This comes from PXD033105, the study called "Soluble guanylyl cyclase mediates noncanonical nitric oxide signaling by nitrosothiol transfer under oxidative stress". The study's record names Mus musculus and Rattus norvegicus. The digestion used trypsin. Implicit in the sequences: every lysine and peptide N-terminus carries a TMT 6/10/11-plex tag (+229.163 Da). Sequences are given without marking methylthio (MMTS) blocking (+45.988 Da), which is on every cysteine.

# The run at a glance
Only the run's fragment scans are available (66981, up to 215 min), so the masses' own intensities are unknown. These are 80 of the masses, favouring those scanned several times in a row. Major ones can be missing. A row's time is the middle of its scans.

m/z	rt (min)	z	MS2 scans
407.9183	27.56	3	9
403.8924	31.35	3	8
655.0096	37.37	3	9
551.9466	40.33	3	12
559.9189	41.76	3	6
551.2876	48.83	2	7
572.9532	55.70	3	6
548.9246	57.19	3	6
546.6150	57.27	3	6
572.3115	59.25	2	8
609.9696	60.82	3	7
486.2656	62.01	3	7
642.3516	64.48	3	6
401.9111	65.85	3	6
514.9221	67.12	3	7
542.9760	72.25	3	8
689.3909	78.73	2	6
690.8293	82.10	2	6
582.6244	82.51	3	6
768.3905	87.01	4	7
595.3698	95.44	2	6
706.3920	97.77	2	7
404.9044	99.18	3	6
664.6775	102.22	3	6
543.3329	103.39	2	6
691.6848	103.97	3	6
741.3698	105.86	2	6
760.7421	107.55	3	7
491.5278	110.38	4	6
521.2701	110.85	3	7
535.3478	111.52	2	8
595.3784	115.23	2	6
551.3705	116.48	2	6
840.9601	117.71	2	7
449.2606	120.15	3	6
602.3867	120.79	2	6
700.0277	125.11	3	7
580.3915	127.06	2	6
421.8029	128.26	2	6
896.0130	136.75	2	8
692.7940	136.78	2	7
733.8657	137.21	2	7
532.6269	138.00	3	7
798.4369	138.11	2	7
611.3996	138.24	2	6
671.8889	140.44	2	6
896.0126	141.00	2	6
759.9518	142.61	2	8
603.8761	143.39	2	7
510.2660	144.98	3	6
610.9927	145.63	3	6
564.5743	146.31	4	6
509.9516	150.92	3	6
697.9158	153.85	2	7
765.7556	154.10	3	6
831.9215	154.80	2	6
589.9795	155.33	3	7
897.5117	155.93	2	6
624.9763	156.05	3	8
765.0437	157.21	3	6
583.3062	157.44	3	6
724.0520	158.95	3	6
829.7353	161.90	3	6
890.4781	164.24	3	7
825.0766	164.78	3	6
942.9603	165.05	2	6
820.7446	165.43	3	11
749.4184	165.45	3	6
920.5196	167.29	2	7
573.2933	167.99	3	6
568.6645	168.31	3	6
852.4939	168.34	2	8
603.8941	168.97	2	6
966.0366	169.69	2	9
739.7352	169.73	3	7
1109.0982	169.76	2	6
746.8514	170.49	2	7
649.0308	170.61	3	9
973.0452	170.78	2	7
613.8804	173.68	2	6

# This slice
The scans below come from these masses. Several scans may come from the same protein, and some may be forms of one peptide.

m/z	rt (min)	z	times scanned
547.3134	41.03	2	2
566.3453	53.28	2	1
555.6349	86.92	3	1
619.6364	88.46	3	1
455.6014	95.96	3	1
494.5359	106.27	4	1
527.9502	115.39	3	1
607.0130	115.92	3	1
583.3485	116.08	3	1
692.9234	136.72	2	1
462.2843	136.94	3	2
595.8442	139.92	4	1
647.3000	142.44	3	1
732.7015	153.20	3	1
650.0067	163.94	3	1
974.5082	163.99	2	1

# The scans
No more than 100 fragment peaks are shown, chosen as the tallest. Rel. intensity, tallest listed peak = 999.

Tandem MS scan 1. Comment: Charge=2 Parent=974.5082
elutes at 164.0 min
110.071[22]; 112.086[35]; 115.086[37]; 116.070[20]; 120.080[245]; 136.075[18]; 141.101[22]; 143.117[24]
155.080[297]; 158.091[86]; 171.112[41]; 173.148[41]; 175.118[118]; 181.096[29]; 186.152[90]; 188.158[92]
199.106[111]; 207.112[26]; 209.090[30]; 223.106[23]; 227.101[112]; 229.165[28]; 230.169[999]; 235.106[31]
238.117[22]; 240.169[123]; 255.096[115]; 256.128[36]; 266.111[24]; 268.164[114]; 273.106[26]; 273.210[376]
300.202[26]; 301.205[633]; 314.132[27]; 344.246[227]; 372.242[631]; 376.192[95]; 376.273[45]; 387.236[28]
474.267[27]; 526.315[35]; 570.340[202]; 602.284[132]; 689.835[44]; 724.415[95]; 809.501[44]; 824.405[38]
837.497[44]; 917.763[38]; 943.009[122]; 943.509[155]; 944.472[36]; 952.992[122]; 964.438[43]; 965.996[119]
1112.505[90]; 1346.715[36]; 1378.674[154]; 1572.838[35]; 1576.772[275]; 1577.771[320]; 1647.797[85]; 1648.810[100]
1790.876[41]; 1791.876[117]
ID: AAPTPGIFSFQPESNR (confidence 99%)
Peak assignments: [(112.086, "R-NH3 immonium"), (120.080, "F immonium"), (143.117, "internal-GI-CO"), (155.080, "internal-PG"), (158.091, "y1-NH3"), (171.112, "internal-GI"), (175.118, "y1"), (181.096, "internal-PT-H2O"), (199.106, "internal-PT"), (207.112, "internal-FS-CO"), (209.090, "internal-PE-H2O"), (227.101, "internal-PE"), (230.169, "cleaved tag"), (235.106, "internal-FS"), (238.117, "internal-TPG-H2O"), (256.128, "internal-TPG"), (268.164, "internal-PGI"), (273.210, "a1"), (301.205, "b1"), (314.132, "internal-PES"), (344.246, "a2"), (372.242, "b2"), (376.192, "y3"), (570.340, "b4"), (602.284, "y5"), (689.835, "y12²⁺"), (724.415, "b6"), (809.501, "a7"), (824.405, "y15²⁺"), (837.497, "b7"), (964.438, "y8"), (965.996, "prec-NH3²⁺"), (1346.715, "b11"), (1378.674, "y12"), (1576.772, "y14"), (1577.771, "y14 iso1"), (1647.797, "y15"), (1648.810, "y15 iso1")]

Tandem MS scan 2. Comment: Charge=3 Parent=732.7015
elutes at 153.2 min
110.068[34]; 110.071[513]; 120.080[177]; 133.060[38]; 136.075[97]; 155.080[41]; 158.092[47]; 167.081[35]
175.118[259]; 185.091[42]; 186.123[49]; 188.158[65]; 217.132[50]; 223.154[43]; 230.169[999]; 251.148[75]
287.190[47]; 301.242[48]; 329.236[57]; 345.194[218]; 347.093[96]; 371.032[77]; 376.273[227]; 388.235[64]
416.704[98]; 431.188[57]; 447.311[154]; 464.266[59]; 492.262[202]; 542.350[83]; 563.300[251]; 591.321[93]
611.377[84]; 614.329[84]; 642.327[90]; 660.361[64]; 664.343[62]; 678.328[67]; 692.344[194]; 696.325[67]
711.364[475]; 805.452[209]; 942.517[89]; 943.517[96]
ID: DFAEM(ox)SSQLHLTPFTAR (confidence 99%)
Peak assignments: [(110.071, "H immonium"), (120.080, "F immonium"), (158.092, "y1-NH3"), (175.118, "y1"), (230.169, "cleaved tag"), (345.194, "b1"), (464.266, "a2"), (492.262, "b2"), (563.300, "b3"), (591.321, "y5"), (664.343, "a4"), (692.344, "b4"), (696.325, "b10²⁺"), (711.364, "prec-CH4SO³⁺"), (805.452, "y7"), (942.517, "y8"), (943.517, "y8 iso1")]

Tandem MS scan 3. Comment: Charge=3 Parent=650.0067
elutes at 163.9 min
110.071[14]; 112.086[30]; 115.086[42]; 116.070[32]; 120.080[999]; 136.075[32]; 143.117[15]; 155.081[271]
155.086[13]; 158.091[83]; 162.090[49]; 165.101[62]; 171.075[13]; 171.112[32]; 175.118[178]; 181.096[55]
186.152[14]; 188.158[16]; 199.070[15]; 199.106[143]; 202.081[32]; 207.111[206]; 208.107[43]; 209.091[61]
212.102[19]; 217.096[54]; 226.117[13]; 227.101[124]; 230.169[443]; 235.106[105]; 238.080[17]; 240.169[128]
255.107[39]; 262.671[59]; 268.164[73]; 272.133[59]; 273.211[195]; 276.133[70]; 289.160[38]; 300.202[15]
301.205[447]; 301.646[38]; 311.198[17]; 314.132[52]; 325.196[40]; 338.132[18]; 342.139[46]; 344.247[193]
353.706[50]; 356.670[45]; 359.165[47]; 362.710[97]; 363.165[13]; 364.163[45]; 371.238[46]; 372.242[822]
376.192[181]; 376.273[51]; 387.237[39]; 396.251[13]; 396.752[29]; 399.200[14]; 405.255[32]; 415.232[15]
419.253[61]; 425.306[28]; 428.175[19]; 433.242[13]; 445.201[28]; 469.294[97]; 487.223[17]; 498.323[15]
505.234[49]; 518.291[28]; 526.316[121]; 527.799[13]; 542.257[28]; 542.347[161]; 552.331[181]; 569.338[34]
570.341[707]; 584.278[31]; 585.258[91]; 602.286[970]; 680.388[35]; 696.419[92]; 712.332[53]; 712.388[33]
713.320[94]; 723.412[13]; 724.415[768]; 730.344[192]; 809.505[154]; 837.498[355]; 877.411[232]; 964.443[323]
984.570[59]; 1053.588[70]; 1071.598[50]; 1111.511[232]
The same neutral mass as scan 1, in a different charge state and at about the same time. Recurring here: that scan's b2, b4, b6, b7, y1, y3, y5 and y8.
ID: AAPTPGIFSFQPESNR (confidence 99%)
Peak assignments: [(112.086, "R-NH3 immonium"), (120.080, "F immonium"), (143.117, "internal-GI-CO"), (155.081, "internal-PG"), (158.091, "y1-NH3"), (171.112, "internal-GI"), (175.118, "y1"), (181.096, "internal-PT-H2O"), (199.106, "internal-PT"), (202.081, "internal-SN"), (207.111, "internal-FS-CO"), (209.091, "internal-PE-H2O"), (217.096, "internal-FS-H2O"), (226.117, "internal-QP"), (227.101, "internal-PE"), (230.169, "cleaved tag"), (235.106, "internal-FS"), (268.164, "internal-PGI"), (272.133, "y2-NH3"), (273.211, "a1"), (276.133, "internal-FQ"), (289.160, "y2"), (301.205, "b1"), (301.646, "y5²⁺"), (314.132, "internal-PES"), (344.247, "a2"), (356.670, "y6-H2O²⁺"), (359.165, "y3-NH3"), (363.165, "internal-SFQ"), (372.242, "b2"), (376.192, "y3"), (415.232, "internal-PGIF"), (428.175, "internal-PESN"), (469.294, "b3"), (487.223, "y4-H2O"), (505.234, "y4"), (542.347, "a4"), (552.331, "b4-H2O"), (570.341, "b4"), (584.278, "y5-H2O"), (585.258, "y5-NH3"), (602.286, "y5"), (696.419, "a6"), (712.332, "y6-H2O"), (713.320, "y6-NH3"), (724.415, "b6"), (730.344, "y6"), (809.505, "a7"), (837.498, "b7"), (877.411, "y7"), (964.443, "y8"), (984.570, "b8"), (1053.588, "b9-H2O"), (1071.598, "b9"), (1111.511, "y9")]

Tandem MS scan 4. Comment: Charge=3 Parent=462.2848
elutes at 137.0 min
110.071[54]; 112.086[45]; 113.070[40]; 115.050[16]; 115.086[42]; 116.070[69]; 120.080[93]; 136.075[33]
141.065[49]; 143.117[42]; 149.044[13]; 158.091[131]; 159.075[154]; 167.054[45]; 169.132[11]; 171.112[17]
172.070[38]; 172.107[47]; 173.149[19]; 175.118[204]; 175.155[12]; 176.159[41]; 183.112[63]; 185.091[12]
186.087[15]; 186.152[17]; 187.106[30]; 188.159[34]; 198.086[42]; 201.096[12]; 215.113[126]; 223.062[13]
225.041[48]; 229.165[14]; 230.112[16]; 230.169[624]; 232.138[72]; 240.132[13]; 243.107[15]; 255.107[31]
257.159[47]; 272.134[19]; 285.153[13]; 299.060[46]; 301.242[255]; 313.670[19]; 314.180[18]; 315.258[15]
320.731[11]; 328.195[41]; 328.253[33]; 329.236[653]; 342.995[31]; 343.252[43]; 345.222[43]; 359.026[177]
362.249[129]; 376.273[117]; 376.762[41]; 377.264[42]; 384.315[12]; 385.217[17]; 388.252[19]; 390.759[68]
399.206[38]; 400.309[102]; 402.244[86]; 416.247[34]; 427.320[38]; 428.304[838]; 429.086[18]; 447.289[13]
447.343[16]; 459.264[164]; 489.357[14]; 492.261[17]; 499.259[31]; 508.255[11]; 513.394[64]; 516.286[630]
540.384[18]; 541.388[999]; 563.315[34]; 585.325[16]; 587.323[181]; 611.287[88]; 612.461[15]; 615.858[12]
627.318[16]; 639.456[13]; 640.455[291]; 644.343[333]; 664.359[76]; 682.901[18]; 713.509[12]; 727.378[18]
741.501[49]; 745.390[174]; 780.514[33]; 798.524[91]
ID: VVLVTGAGGGLGR (confidence 99%)
Peak assignments: [(112.086, "R-NH3 immonium"), (115.050, "internal-GG"), (141.065, "internal-TG-H2O"), (143.117, "internal-GL-CO"), (158.091, "y1-NH3"), (159.075, "internal-TG"), (171.112, "internal-GL"), (172.070, "internal-GGG"), (175.118, "y1"), (186.087, "internal-GAG"), (215.113, "y2-NH3"), (230.112, "internal-TGA"), (230.169, "cleaved tag"), (232.138, "y2"), (243.107, "internal-GAGG"), (285.153, "internal-GGGL"), (301.242, "a1"), (328.195, "y3-NH3"), (329.236, "b1"), (345.222, "y3"), (385.217, "y4-NH3"), (400.309, "a2"), (402.244, "y4"), (428.304, "b2"), (459.264, "y5"), (499.259, "y6-NH3"), (513.394, "a3"), (516.286, "y6"), (541.388, "b3"), (587.323, "y7"), (612.461, "a4"), (627.318, "y8-NH3"), (640.455, "b4"), (644.343, "y8"), (713.509, "a5"), (727.378, "y9-H2O"), (741.501, "b5"), (745.390, "y9"), (780.514, "b6-H2O"), (798.524, "b6")]

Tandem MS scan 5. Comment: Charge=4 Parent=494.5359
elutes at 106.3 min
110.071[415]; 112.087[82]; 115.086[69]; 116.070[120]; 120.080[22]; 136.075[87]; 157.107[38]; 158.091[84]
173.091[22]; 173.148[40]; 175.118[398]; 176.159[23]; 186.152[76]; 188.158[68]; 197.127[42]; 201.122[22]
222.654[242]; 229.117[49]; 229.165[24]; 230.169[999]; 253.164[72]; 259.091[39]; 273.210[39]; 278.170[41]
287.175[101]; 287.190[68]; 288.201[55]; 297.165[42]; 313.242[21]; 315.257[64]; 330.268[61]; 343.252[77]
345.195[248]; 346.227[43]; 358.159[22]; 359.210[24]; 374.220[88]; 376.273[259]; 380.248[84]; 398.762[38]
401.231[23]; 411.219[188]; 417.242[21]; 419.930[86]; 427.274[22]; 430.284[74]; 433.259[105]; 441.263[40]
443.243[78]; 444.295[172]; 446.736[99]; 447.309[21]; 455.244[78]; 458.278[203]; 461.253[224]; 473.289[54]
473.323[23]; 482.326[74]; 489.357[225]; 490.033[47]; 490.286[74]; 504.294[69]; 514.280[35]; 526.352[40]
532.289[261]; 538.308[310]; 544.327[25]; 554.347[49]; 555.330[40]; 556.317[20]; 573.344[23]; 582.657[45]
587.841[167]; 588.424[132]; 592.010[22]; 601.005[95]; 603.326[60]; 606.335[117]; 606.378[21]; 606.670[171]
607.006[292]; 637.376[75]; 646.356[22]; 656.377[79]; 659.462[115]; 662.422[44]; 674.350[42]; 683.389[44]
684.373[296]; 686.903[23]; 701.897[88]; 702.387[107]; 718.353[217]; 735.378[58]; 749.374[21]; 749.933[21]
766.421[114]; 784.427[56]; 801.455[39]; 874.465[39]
ID: GSSAADKVVEEIRR (confidence 99%)
Peak assignments: [(112.087, "R-NH3 immonium"), (157.107, "y1-H2O"), (158.091, "y1-NH3"), (175.118, "y1"), (201.122, "internal-VE-CO"), (222.654, "y3²⁺"), (229.117, "internal-VE"), (230.169, "cleaved tag"), (259.091, "internal-EE"), (278.170, "y4-H2O²⁺"), (287.175, "y4²⁺"), (287.190, "b1"), (346.227, "a2"), (358.159, "internal-VEE"), (374.220, "b2"), (401.231, "y6²⁺"), (419.930, "y8³⁺"), (427.274, "y3-NH3"), (433.259, "a3"), (443.243, "b3-H2O"), (461.253, "b3"), (473.289, "internal-DK"), (490.033, "prec-H2O⁴⁺"), (490.286, "prec-H2O⁴⁺ iso1"), (504.294, "a4"), (514.280, "b4-H2O"), (532.289, "b4"), (538.308, "b7²⁺"), (544.327, "internal-ADK"), (555.330, "y4-H2O"), (556.317, "y4-NH3"), (573.344, "y4"), (587.841, "b8²⁺"), (601.005, "b13³⁺"), (603.326, "b5"), (637.376, "b9²⁺"), (684.373, "y5-H2O"), (686.903, "y9²⁺"), (701.897, "b10²⁺"), (702.387, "y5"), (718.353, "b6"), (766.421, "b11²⁺"), (784.427, "y6-NH3"), (801.455, "y6")]

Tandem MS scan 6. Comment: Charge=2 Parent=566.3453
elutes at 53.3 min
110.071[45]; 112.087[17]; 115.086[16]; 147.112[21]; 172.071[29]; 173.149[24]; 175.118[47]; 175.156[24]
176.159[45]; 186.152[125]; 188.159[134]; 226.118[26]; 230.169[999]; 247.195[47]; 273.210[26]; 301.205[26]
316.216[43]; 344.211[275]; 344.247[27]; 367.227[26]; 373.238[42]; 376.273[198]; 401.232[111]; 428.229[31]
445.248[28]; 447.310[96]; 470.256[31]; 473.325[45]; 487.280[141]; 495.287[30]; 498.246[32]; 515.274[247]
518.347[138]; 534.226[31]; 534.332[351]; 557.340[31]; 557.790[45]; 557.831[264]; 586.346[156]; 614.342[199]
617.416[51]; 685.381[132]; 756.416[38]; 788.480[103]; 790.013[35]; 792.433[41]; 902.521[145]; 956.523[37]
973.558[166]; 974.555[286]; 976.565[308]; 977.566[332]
ID: NGNVAAK (confidence 99%)
Peak assignments: [(230.169, "cleaved tag"), (316.216, "a1"), (344.211, "b1"), (373.238, "a2"), (376.273, "y1"), (401.232, "b2"), (447.310, "y2"), (487.280, "a3"), (498.246, "b3-NH3"), (515.274, "b3"), (518.347, "y3"), (557.340, "prec-H2O²⁺"), (557.831, "prec-NH3²⁺"), (586.346, "a4"), (614.342, "b4"), (617.416, "y4"), (685.381, "b5"), (756.416, "b6"), (788.480, "y6")]

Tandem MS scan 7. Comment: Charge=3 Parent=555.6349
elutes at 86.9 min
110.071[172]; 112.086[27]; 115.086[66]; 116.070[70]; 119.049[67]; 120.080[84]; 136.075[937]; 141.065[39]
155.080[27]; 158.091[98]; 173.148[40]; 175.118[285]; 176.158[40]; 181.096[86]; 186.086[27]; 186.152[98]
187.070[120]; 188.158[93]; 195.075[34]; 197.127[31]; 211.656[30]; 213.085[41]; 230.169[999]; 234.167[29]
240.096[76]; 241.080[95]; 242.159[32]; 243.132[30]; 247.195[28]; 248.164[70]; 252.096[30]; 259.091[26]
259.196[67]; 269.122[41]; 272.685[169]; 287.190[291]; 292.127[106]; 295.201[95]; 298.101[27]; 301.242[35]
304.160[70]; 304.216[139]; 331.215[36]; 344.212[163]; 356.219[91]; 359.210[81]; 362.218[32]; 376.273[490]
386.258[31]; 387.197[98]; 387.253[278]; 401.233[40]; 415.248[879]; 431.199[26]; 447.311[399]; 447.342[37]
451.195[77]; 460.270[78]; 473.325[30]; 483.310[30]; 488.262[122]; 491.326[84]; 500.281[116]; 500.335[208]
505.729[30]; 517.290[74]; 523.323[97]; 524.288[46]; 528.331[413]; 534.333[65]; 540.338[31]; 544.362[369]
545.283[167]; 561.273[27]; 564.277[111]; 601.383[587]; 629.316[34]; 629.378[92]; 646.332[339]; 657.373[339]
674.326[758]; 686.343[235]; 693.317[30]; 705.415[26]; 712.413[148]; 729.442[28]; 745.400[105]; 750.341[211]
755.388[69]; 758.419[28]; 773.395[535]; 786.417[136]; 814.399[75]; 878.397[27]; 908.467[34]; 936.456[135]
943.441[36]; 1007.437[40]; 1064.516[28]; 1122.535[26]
ID: NGSGEVYQGPAK (confidence 99%)
Peak assignments: [(136.075, "Y immonium"), (230.169, "cleaved tag"), (272.685, "y3²⁺"), (344.212, "b1"), (376.273, "y1"), (401.233, "b2"), (447.311, "y2"), (460.270, "a3"), (488.262, "b3"), (517.290, "a4"), (544.362, "y3"), (545.283, "b4"), (601.383, "y4"), (646.332, "a5"), (674.326, "b5"), (712.413, "y5-NH3"), (729.442, "y5"), (745.400, "a6"), (755.388, "b6-H2O"), (773.395, "b6"), (908.467, "a7"), (936.456, "b7"), (1064.516, "b8")]
Further peaks fit a co-eluting peptide: GQIEEQGELM(ox)ER, 3+, precursor 555.27. Ions: y1 175.118, y2 304.160, b2 415.248, y3 451.195, b3 528.331, y4 564.277, b4 657.373, y5 693.317, y6 750.341, b5 786.417, y7 878.397, y8 1007.437

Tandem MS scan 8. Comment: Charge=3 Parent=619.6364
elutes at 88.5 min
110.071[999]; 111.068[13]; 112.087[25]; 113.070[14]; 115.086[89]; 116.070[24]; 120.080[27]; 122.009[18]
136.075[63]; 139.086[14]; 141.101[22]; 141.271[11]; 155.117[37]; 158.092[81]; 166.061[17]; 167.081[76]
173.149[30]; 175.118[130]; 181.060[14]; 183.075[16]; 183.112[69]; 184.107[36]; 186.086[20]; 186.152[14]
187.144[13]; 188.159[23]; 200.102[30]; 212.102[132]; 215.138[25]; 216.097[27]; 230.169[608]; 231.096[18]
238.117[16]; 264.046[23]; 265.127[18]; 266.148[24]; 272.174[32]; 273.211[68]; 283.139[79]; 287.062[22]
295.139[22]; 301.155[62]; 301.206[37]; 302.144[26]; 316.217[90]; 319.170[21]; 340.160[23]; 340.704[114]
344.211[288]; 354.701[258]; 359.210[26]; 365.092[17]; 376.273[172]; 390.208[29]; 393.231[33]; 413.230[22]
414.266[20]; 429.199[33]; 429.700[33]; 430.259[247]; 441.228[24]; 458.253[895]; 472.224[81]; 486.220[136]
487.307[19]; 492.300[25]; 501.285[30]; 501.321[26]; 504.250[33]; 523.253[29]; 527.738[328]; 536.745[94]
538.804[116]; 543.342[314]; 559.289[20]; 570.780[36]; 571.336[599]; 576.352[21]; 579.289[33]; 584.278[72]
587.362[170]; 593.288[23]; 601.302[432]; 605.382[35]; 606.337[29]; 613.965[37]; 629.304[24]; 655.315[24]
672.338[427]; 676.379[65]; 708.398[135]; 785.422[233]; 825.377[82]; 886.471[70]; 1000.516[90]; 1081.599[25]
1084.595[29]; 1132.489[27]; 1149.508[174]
ID: NNIHCNTIAPNAGSR (confidence 99%)
Peak assignments: [(110.071, "H immonium"), (112.087, "R-NH3 immonium"), (158.092, "y1-NH3"), (175.118, "y1"), (184.107, "internal-PN-CO"), (186.086, "internal-NA"), (187.144, "internal-TI-CO"), (212.102, "internal-PN"), (215.138, "internal-TI"), (216.097, "internal-NT"), (230.169, "cleaved tag"), (264.046, "internal-CN"), (283.139, "internal-APN"), (287.062, "internal-HC"), (301.155, "y6²⁺"), (302.144, "y3-NH3"), (316.217, "a1"), (319.170, "y3"), (340.160, "internal-PNAG"), (344.211, "b1"), (354.701, "b4²⁺"), (365.092, "internal-CNT"), (390.208, "y4"), (429.199, "b5²⁺"), (429.700, "b5²⁺ iso1"), (430.259, "a2"), (441.228, "b2-NH3"), (458.253, "b2"), (486.220, "b6²⁺"), (504.250, "y5"), (527.738, "b7-H2O²⁺"), (536.745, "b7²⁺"), (543.342, "a3"), (571.336, "b3"), (584.278, "y6-NH3"), (593.288, "b8²⁺"), (601.302, "y6"), (613.965, "prec-NH3³⁺"), (655.315, "y7-NH3"), (672.338, "y7"), (708.398, "b4"), (785.422, "y8"), (886.471, "y9"), (1000.516, "y10"), (1132.489, "y11-NH3"), (1149.508, "y11")]

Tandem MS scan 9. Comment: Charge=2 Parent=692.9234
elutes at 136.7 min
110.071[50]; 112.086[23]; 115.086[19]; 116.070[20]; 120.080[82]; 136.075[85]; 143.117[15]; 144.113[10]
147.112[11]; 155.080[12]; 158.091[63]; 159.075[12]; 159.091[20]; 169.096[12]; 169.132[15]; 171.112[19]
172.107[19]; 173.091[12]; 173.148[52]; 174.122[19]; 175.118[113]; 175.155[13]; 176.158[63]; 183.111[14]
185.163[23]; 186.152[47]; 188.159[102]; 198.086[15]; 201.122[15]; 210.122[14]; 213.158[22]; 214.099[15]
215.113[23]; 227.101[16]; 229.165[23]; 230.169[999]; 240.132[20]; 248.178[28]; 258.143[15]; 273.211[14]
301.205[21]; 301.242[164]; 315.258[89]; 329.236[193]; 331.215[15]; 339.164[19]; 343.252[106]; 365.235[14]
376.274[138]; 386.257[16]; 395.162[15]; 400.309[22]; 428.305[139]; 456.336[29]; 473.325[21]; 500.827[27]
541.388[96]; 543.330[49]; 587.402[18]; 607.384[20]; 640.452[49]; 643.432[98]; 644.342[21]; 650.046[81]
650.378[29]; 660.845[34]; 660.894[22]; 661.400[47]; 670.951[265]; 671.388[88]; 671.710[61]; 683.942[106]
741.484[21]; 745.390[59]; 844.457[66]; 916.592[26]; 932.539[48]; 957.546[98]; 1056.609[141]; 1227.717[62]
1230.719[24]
Same neutral mass as scan 4, at another charge and at about the same time. Recurring here: that scan's b1, b2, b3, b4, y1, y8 and y9.
ID: VVLVTGAGGGLGR (confidence 99%)
Peak assignments: [(112.086, "R-NH3 immonium"), (158.091, "y1-NH3"), (175.118, "y1"), (215.113, "y2-NH3"), (230.169, "cleaved tag"), (240.132, "internal-VTG-H2O"), (258.143, "internal-VTG"), (301.242, "a1"), (329.236, "b1"), (400.309, "a2"), (428.305, "b2"), (541.388, "b3"), (640.452, "b4"), (644.342, "y8"), (745.390, "y9"), (844.457, "y10"), (957.546, "y11"), (1056.609, "y12")]

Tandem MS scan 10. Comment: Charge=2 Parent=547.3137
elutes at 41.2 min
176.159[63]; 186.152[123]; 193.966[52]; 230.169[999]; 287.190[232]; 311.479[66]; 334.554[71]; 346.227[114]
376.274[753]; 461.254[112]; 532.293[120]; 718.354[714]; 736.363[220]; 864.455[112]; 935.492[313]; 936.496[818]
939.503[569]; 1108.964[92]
Compared with scan 5, this peptide measures about 881.50 Da lighter. The peaks in common include scan 5's b1, b3, b4 and b6.
ID: GSSAADK (confidence 55%)
Peak assignments: [(230.169, "cleaved tag"), (287.190, "b1"), (346.227, "a2"), (376.274, "y1"), (461.254, "b3"), (532.293, "b4"), (718.354, "b6")]

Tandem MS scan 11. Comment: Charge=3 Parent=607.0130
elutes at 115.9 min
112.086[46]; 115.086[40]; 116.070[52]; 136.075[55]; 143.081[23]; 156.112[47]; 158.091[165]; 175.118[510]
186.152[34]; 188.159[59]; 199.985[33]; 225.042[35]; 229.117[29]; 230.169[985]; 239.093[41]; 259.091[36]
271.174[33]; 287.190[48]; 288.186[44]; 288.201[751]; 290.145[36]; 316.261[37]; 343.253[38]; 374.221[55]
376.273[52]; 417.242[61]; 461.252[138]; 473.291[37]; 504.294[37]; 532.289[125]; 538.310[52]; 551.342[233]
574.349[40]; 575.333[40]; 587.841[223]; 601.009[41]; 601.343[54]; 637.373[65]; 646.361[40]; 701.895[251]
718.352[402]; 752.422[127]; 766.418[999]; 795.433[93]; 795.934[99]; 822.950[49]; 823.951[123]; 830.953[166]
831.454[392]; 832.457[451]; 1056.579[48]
Against scan 5, this peptide measures about 156.10 Da lighter. Recurring here: scan 5's b4, b6, b7²⁺, b8²⁺, b9²⁺, b10²⁺, b11²⁺ and y1. Moved by the same mass: that scan's y4 to 417.242 (y3 here).
ID: GSSAADKVVEEIR (confidence 99%)
Peak assignments: [(112.086, "R-NH3 immonium"), (115.086, "internal-AA-CO"), (143.081, "internal-AA"), (158.091, "y1-NH3"), (175.118, "y1"), (229.117, "internal-VE"), (230.169, "cleaved tag"), (259.091, "internal-EE"), (271.174, "y2-NH3"), (287.190, "b1"), (288.201, "y2"), (374.221, "b2"), (417.242, "y3"), (461.252, "b3"), (473.291, "internal-DK"), (504.294, "a4"), (532.289, "b4"), (538.310, "b7²⁺"), (551.342, "y7²⁺"), (587.841, "b8²⁺"), (601.009, "prec-H2O³⁺"), (601.343, "prec-H2O³⁺ iso1"), (637.373, "b9²⁺"), (701.895, "b10²⁺"), (718.352, "b6"), (766.418, "b11²⁺")]

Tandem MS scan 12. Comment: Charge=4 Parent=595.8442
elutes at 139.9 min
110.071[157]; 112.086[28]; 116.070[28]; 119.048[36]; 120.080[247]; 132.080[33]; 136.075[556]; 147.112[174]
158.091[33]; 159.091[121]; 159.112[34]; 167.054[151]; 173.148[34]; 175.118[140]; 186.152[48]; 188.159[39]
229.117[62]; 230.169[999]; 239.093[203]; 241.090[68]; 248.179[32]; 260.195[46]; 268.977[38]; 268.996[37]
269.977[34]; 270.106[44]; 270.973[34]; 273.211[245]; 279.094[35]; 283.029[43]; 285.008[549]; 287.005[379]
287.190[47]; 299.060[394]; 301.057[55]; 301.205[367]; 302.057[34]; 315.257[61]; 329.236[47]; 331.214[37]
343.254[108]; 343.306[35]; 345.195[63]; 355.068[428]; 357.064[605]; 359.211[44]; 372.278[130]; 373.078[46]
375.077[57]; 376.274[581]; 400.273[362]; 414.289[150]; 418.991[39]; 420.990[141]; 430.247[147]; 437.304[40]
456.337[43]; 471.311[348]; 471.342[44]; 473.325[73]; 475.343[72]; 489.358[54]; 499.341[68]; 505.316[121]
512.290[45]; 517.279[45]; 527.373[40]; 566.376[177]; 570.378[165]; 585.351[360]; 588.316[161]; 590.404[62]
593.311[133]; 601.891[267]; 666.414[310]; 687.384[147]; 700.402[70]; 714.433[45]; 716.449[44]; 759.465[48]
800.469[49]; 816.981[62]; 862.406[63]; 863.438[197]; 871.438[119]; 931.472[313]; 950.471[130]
ID: AVANYDSVEAGEKLVK (confidence 99%)
Peak assignments: [(136.075, "Y immonium"), (230.169, "cleaved tag"), (273.211, "a1"), (301.205, "b1"), (372.278, "a2"), (376.274, "y1"), (400.273, "b2"), (471.311, "b3"), (475.343, "y2"), (566.376, "y6²⁺"), (585.351, "b4"), (601.891, "y7²⁺"), (666.414, "y8²⁺"), (759.465, "y10²⁺"), (816.981, "y11²⁺"), (863.438, "b6"), (950.471, "b7")]

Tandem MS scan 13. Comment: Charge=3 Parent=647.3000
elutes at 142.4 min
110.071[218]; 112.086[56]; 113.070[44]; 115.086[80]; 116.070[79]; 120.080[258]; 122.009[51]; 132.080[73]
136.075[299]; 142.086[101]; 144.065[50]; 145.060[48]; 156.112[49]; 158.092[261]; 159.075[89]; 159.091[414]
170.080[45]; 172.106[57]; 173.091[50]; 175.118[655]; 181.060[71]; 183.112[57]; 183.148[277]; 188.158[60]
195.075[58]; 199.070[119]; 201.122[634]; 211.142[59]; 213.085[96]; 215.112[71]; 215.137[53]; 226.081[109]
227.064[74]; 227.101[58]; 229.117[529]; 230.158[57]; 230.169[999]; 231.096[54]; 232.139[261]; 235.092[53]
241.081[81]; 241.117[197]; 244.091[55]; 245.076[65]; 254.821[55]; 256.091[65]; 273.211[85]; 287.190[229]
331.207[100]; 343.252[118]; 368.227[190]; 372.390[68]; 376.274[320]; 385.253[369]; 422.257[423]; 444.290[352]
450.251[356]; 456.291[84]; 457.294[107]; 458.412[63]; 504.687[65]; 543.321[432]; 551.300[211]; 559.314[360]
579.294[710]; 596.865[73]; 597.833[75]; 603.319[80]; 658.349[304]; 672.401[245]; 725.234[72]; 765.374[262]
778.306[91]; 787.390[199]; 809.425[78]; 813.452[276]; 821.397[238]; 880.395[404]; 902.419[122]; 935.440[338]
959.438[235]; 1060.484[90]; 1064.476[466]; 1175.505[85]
ID: GYEWDTGDEDSAPLR (confidence 99%)
Peak assignments: [(112.086, "R-NH3 immonium"), (136.075, "Y immonium"), (158.092, "y1-NH3"), (159.075, "internal-TG"), (159.091, "W immonium"), (175.118, "y1"), (183.148, "internal-PL-CO"), (211.142, "internal-PL"), (227.064, "internal-DE-H2O"), (230.169, "cleaved tag"), (245.076, "internal-DE"), (287.190, "b1"), (368.227, "y3-NH3"), (385.253, "y3"), (422.257, "a2"), (450.251, "b2"), (456.291, "y4"), (543.321, "y5"), (551.300, "a3"), (579.294, "b3"), (658.349, "y6"), (765.374, "b4"), (787.390, "y7"), (880.395, "b5"), (902.419, "y8"), (959.438, "y9"), (1060.484, "y10"), (1175.505, "y11")]

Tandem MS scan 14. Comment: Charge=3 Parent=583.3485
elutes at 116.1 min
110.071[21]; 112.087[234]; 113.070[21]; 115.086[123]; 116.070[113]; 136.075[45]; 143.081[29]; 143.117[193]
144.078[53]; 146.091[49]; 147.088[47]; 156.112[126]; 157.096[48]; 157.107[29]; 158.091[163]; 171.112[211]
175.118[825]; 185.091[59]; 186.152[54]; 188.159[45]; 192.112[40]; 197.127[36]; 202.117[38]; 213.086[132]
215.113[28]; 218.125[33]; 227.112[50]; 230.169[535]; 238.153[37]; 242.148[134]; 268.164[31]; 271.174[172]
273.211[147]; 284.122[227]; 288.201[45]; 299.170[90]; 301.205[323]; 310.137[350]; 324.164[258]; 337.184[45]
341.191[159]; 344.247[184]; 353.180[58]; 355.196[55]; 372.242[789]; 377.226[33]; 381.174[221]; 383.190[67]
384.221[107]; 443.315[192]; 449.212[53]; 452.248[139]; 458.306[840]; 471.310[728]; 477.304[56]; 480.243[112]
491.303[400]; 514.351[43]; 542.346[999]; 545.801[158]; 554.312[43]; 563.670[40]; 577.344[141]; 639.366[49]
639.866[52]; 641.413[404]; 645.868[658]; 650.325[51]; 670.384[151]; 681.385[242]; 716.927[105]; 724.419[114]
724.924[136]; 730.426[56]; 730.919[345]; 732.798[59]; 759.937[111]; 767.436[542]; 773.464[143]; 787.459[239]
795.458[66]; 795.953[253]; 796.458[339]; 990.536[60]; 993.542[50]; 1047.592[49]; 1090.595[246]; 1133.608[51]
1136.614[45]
ID: AAVAVPSRPPDAVLR (confidence 99%)
Peak assignments: [(112.087, "R-NH3 immonium"), (143.117, "internal-AV-CO"), (157.096, "internal-PS-CO"), (157.107, "y1-H2O"), (158.091, "y1-NH3"), (171.112, "internal-AV"), (175.118, "y1"), (185.091, "internal-PS"), (197.127, "internal-VP"), (213.086, "internal-PD"), (230.169, "cleaved tag"), (242.148, "internal-AVA"), (268.164, "internal-AVP"), (271.174, "y2-NH3"), (273.211, "a1"), (284.122, "internal-PDA"), (288.201, "y2"), (301.205, "b1"), (310.137, "internal-PPD"), (341.191, "internal-PSR"), (344.247, "a2"), (355.196, "internal-AVPS"), (372.242, "b2"), (381.174, "internal-PPDA"), (383.190, "internal-PDAV"), (384.221, "y7²⁺"), (443.315, "a3"), (458.306, "y4"), (471.310, "b3"), (480.243, "internal-PPDAV"), (491.303, "b8²⁺"), (514.351, "a4"), (542.346, "b4"), (545.801, "y10-NH3²⁺"), (554.312, "y10²⁺"), (577.344, "prec-H2O³⁺"), (639.366, "y12²⁺"), (639.866, "y12²⁺ iso1"), (641.413, "b5"), (645.868, "b11²⁺"), (650.325, "internal-PSRPPD"), (670.384, "y6"), (681.385, "b12²⁺"), (724.419, "y14²⁺"), (724.924, "y14²⁺ iso1"), (730.919, "b13²⁺"), (767.436, "y7"), (787.459, "b14²⁺"), (993.542, "y9-NH3"), (1090.595, "y10-NH3")]

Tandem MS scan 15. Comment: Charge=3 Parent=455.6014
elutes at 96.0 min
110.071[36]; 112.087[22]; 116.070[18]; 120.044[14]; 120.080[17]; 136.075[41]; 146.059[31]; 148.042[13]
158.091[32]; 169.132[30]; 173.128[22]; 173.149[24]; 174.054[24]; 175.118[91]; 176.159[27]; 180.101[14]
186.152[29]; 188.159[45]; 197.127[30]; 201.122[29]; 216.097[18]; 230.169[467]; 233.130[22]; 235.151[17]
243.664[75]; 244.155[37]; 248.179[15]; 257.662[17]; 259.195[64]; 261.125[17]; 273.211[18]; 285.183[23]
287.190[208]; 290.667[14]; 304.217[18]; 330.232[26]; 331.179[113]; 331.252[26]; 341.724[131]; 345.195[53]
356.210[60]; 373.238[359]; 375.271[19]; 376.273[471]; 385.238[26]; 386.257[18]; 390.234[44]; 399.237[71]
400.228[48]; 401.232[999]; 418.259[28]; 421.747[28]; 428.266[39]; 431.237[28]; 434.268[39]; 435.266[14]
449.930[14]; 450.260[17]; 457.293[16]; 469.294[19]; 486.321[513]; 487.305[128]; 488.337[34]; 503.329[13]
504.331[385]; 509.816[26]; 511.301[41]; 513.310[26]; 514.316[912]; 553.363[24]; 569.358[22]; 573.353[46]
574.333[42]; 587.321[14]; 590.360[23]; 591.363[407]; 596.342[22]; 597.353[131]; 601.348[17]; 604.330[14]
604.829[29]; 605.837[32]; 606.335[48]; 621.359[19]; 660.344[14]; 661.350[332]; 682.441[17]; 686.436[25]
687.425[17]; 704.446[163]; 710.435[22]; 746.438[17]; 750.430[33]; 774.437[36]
ID: GNIM(ox)LSQK (confidence 99%)
Peak assignments: [(173.128, "internal-LS-CO"), (201.122, "internal-LS"), (216.097, "internal-SQ"), (230.169, "cleaved tag"), (233.130, "internal-IM(ox)-CO"), (244.155, "y2-NH3²⁺"), (259.195, "a1"), (261.125, "internal-IM(ox)"), (287.190, "b1"), (373.238, "a2"), (376.273, "y1"), (401.232, "b2"), (434.268, "prec-CH4SO³⁺"), (449.930, "prec-NH3³⁺"), (486.321, "a3"), (487.305, "y2-NH3"), (504.331, "y2"), (514.316, "b3"), (573.353, "y3-H2O"), (574.333, "y3-NH3"), (591.363, "y3"), (597.353, "b4-CH4SO"), (661.350, "b4"), (686.436, "y4-H2O"), (687.425, "y4-NH3"), (704.446, "y4"), (710.435, "b5-CH4SO"), (746.438, "a5"), (774.437, "b5")]

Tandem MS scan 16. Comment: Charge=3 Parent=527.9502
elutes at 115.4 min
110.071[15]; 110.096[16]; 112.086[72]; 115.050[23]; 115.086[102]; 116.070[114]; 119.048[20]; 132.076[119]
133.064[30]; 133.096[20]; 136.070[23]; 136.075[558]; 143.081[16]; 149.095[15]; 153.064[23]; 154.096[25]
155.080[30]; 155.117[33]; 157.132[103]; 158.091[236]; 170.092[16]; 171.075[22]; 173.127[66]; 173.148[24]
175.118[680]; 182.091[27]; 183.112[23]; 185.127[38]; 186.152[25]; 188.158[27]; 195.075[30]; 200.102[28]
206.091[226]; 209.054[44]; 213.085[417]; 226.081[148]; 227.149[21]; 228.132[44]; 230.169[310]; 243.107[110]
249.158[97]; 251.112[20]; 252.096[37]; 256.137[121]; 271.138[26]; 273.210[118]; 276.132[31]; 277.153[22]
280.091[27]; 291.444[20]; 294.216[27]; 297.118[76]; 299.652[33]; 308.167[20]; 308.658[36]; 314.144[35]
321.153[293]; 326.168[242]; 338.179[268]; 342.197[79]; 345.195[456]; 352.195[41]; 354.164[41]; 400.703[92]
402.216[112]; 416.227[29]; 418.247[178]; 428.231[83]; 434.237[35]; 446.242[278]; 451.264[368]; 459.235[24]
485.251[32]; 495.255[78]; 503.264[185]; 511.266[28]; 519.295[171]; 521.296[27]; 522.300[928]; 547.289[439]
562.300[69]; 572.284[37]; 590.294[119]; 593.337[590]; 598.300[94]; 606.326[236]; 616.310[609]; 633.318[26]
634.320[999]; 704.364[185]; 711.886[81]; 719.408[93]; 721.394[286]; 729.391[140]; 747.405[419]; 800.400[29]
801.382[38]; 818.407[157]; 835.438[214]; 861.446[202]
ID: DTTSLNQAALYR (confidence 99%)
Peak assignments: [(112.086, "R-NH3 immonium"), (115.086, "internal-AA-CO"), (136.075, "Y immonium"), (143.081, "internal-AA"), (157.132, "internal-AL-CO"), (158.091, "y1-NH3"), (175.118, "y1"), (185.127, "internal-AL"), (200.102, "internal-QA"), (228.132, "internal-LN"), (230.169, "cleaved tag"), (243.107, "internal-NQ"), (249.158, "internal-LY-CO"), (271.138, "internal-QAA"), (277.153, "internal-LY"), (314.144, "internal-NQA"), (321.153, "y2-NH3"), (338.179, "y2"), (345.195, "b1"), (418.247, "a2"), (428.231, "b2-H2O"), (434.237, "y3-NH3"), (446.242, "b2"), (451.264, "y3"), (519.295, "a3"), (522.300, "y4"), (547.289, "b3"), (593.337, "y5"), (606.326, "a4"), (616.310, "b4-H2O"), (634.320, "b4"), (704.364, "y6-NH3"), (719.408, "a5"), (721.394, "y6"), (729.391, "b5-H2O"), (747.405, "b5"), (818.407, "y7-NH3"), (835.438, "y7"), (861.446, "b6")]

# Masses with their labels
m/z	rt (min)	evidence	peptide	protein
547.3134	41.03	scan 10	GSSAADK (uncertain)	Hsd17b4, if the peptide is right
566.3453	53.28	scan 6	NGNVAAK	Hsd17b4
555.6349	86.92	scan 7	NGSGEVYQGPAK	Hsd17b4
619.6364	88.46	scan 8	NNIHCNTIAPNAGSR	Hsd17b4
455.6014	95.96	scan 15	GNIM(ox)LSQK	Hsd17b4
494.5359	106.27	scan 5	GSSAADKVVEEIRR	Hsd17b4
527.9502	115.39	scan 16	DTTSLNQAALYR	Hsd17b4
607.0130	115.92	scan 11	GSSAADKVVEEIR	Hsd17b4
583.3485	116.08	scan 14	AAVAVPSRPPDAVLR	Hsd17b4
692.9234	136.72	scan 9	VVLVTGAGGGLGR	Hsd17b4
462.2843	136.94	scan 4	VVLVTGAGGGLGR	Hsd17b4
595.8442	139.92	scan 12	AVANYDSVEAGEKLVK	Hsd17b4
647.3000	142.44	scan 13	GYEWDTGDEDSAPLR	Bcl2
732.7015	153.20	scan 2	DFAEM(ox)SSQLHLTPFTAR	Bcl2
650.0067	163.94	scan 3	AAPTPGIFSFQPESNR	Bcl2
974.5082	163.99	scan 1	AAPTPGIFSFQPESNR	Bcl2

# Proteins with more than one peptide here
- Scans 1, 2, 3 and 13: 3 peptides of Apoptosis regulator Bcl-2 (Bcl2, P49950, Rattus norvegicus). These scans cover residues 27-57 and 108-124 of its 236 residues.
- Scans 4, 5, 6, 7, 8, 9, 11, 12, 14, 15 and 16: 10 peptides of Peroxisomal multifunctional enzyme type 2 (Hsd17b4, P97852, Rattus norvegicus). These scans cover residues 11-23, 51-64, 69-84, 185-199, 479-505, 656-662, 669-680 and 717-724 of its 735 residues. Scan 10 may belong here too.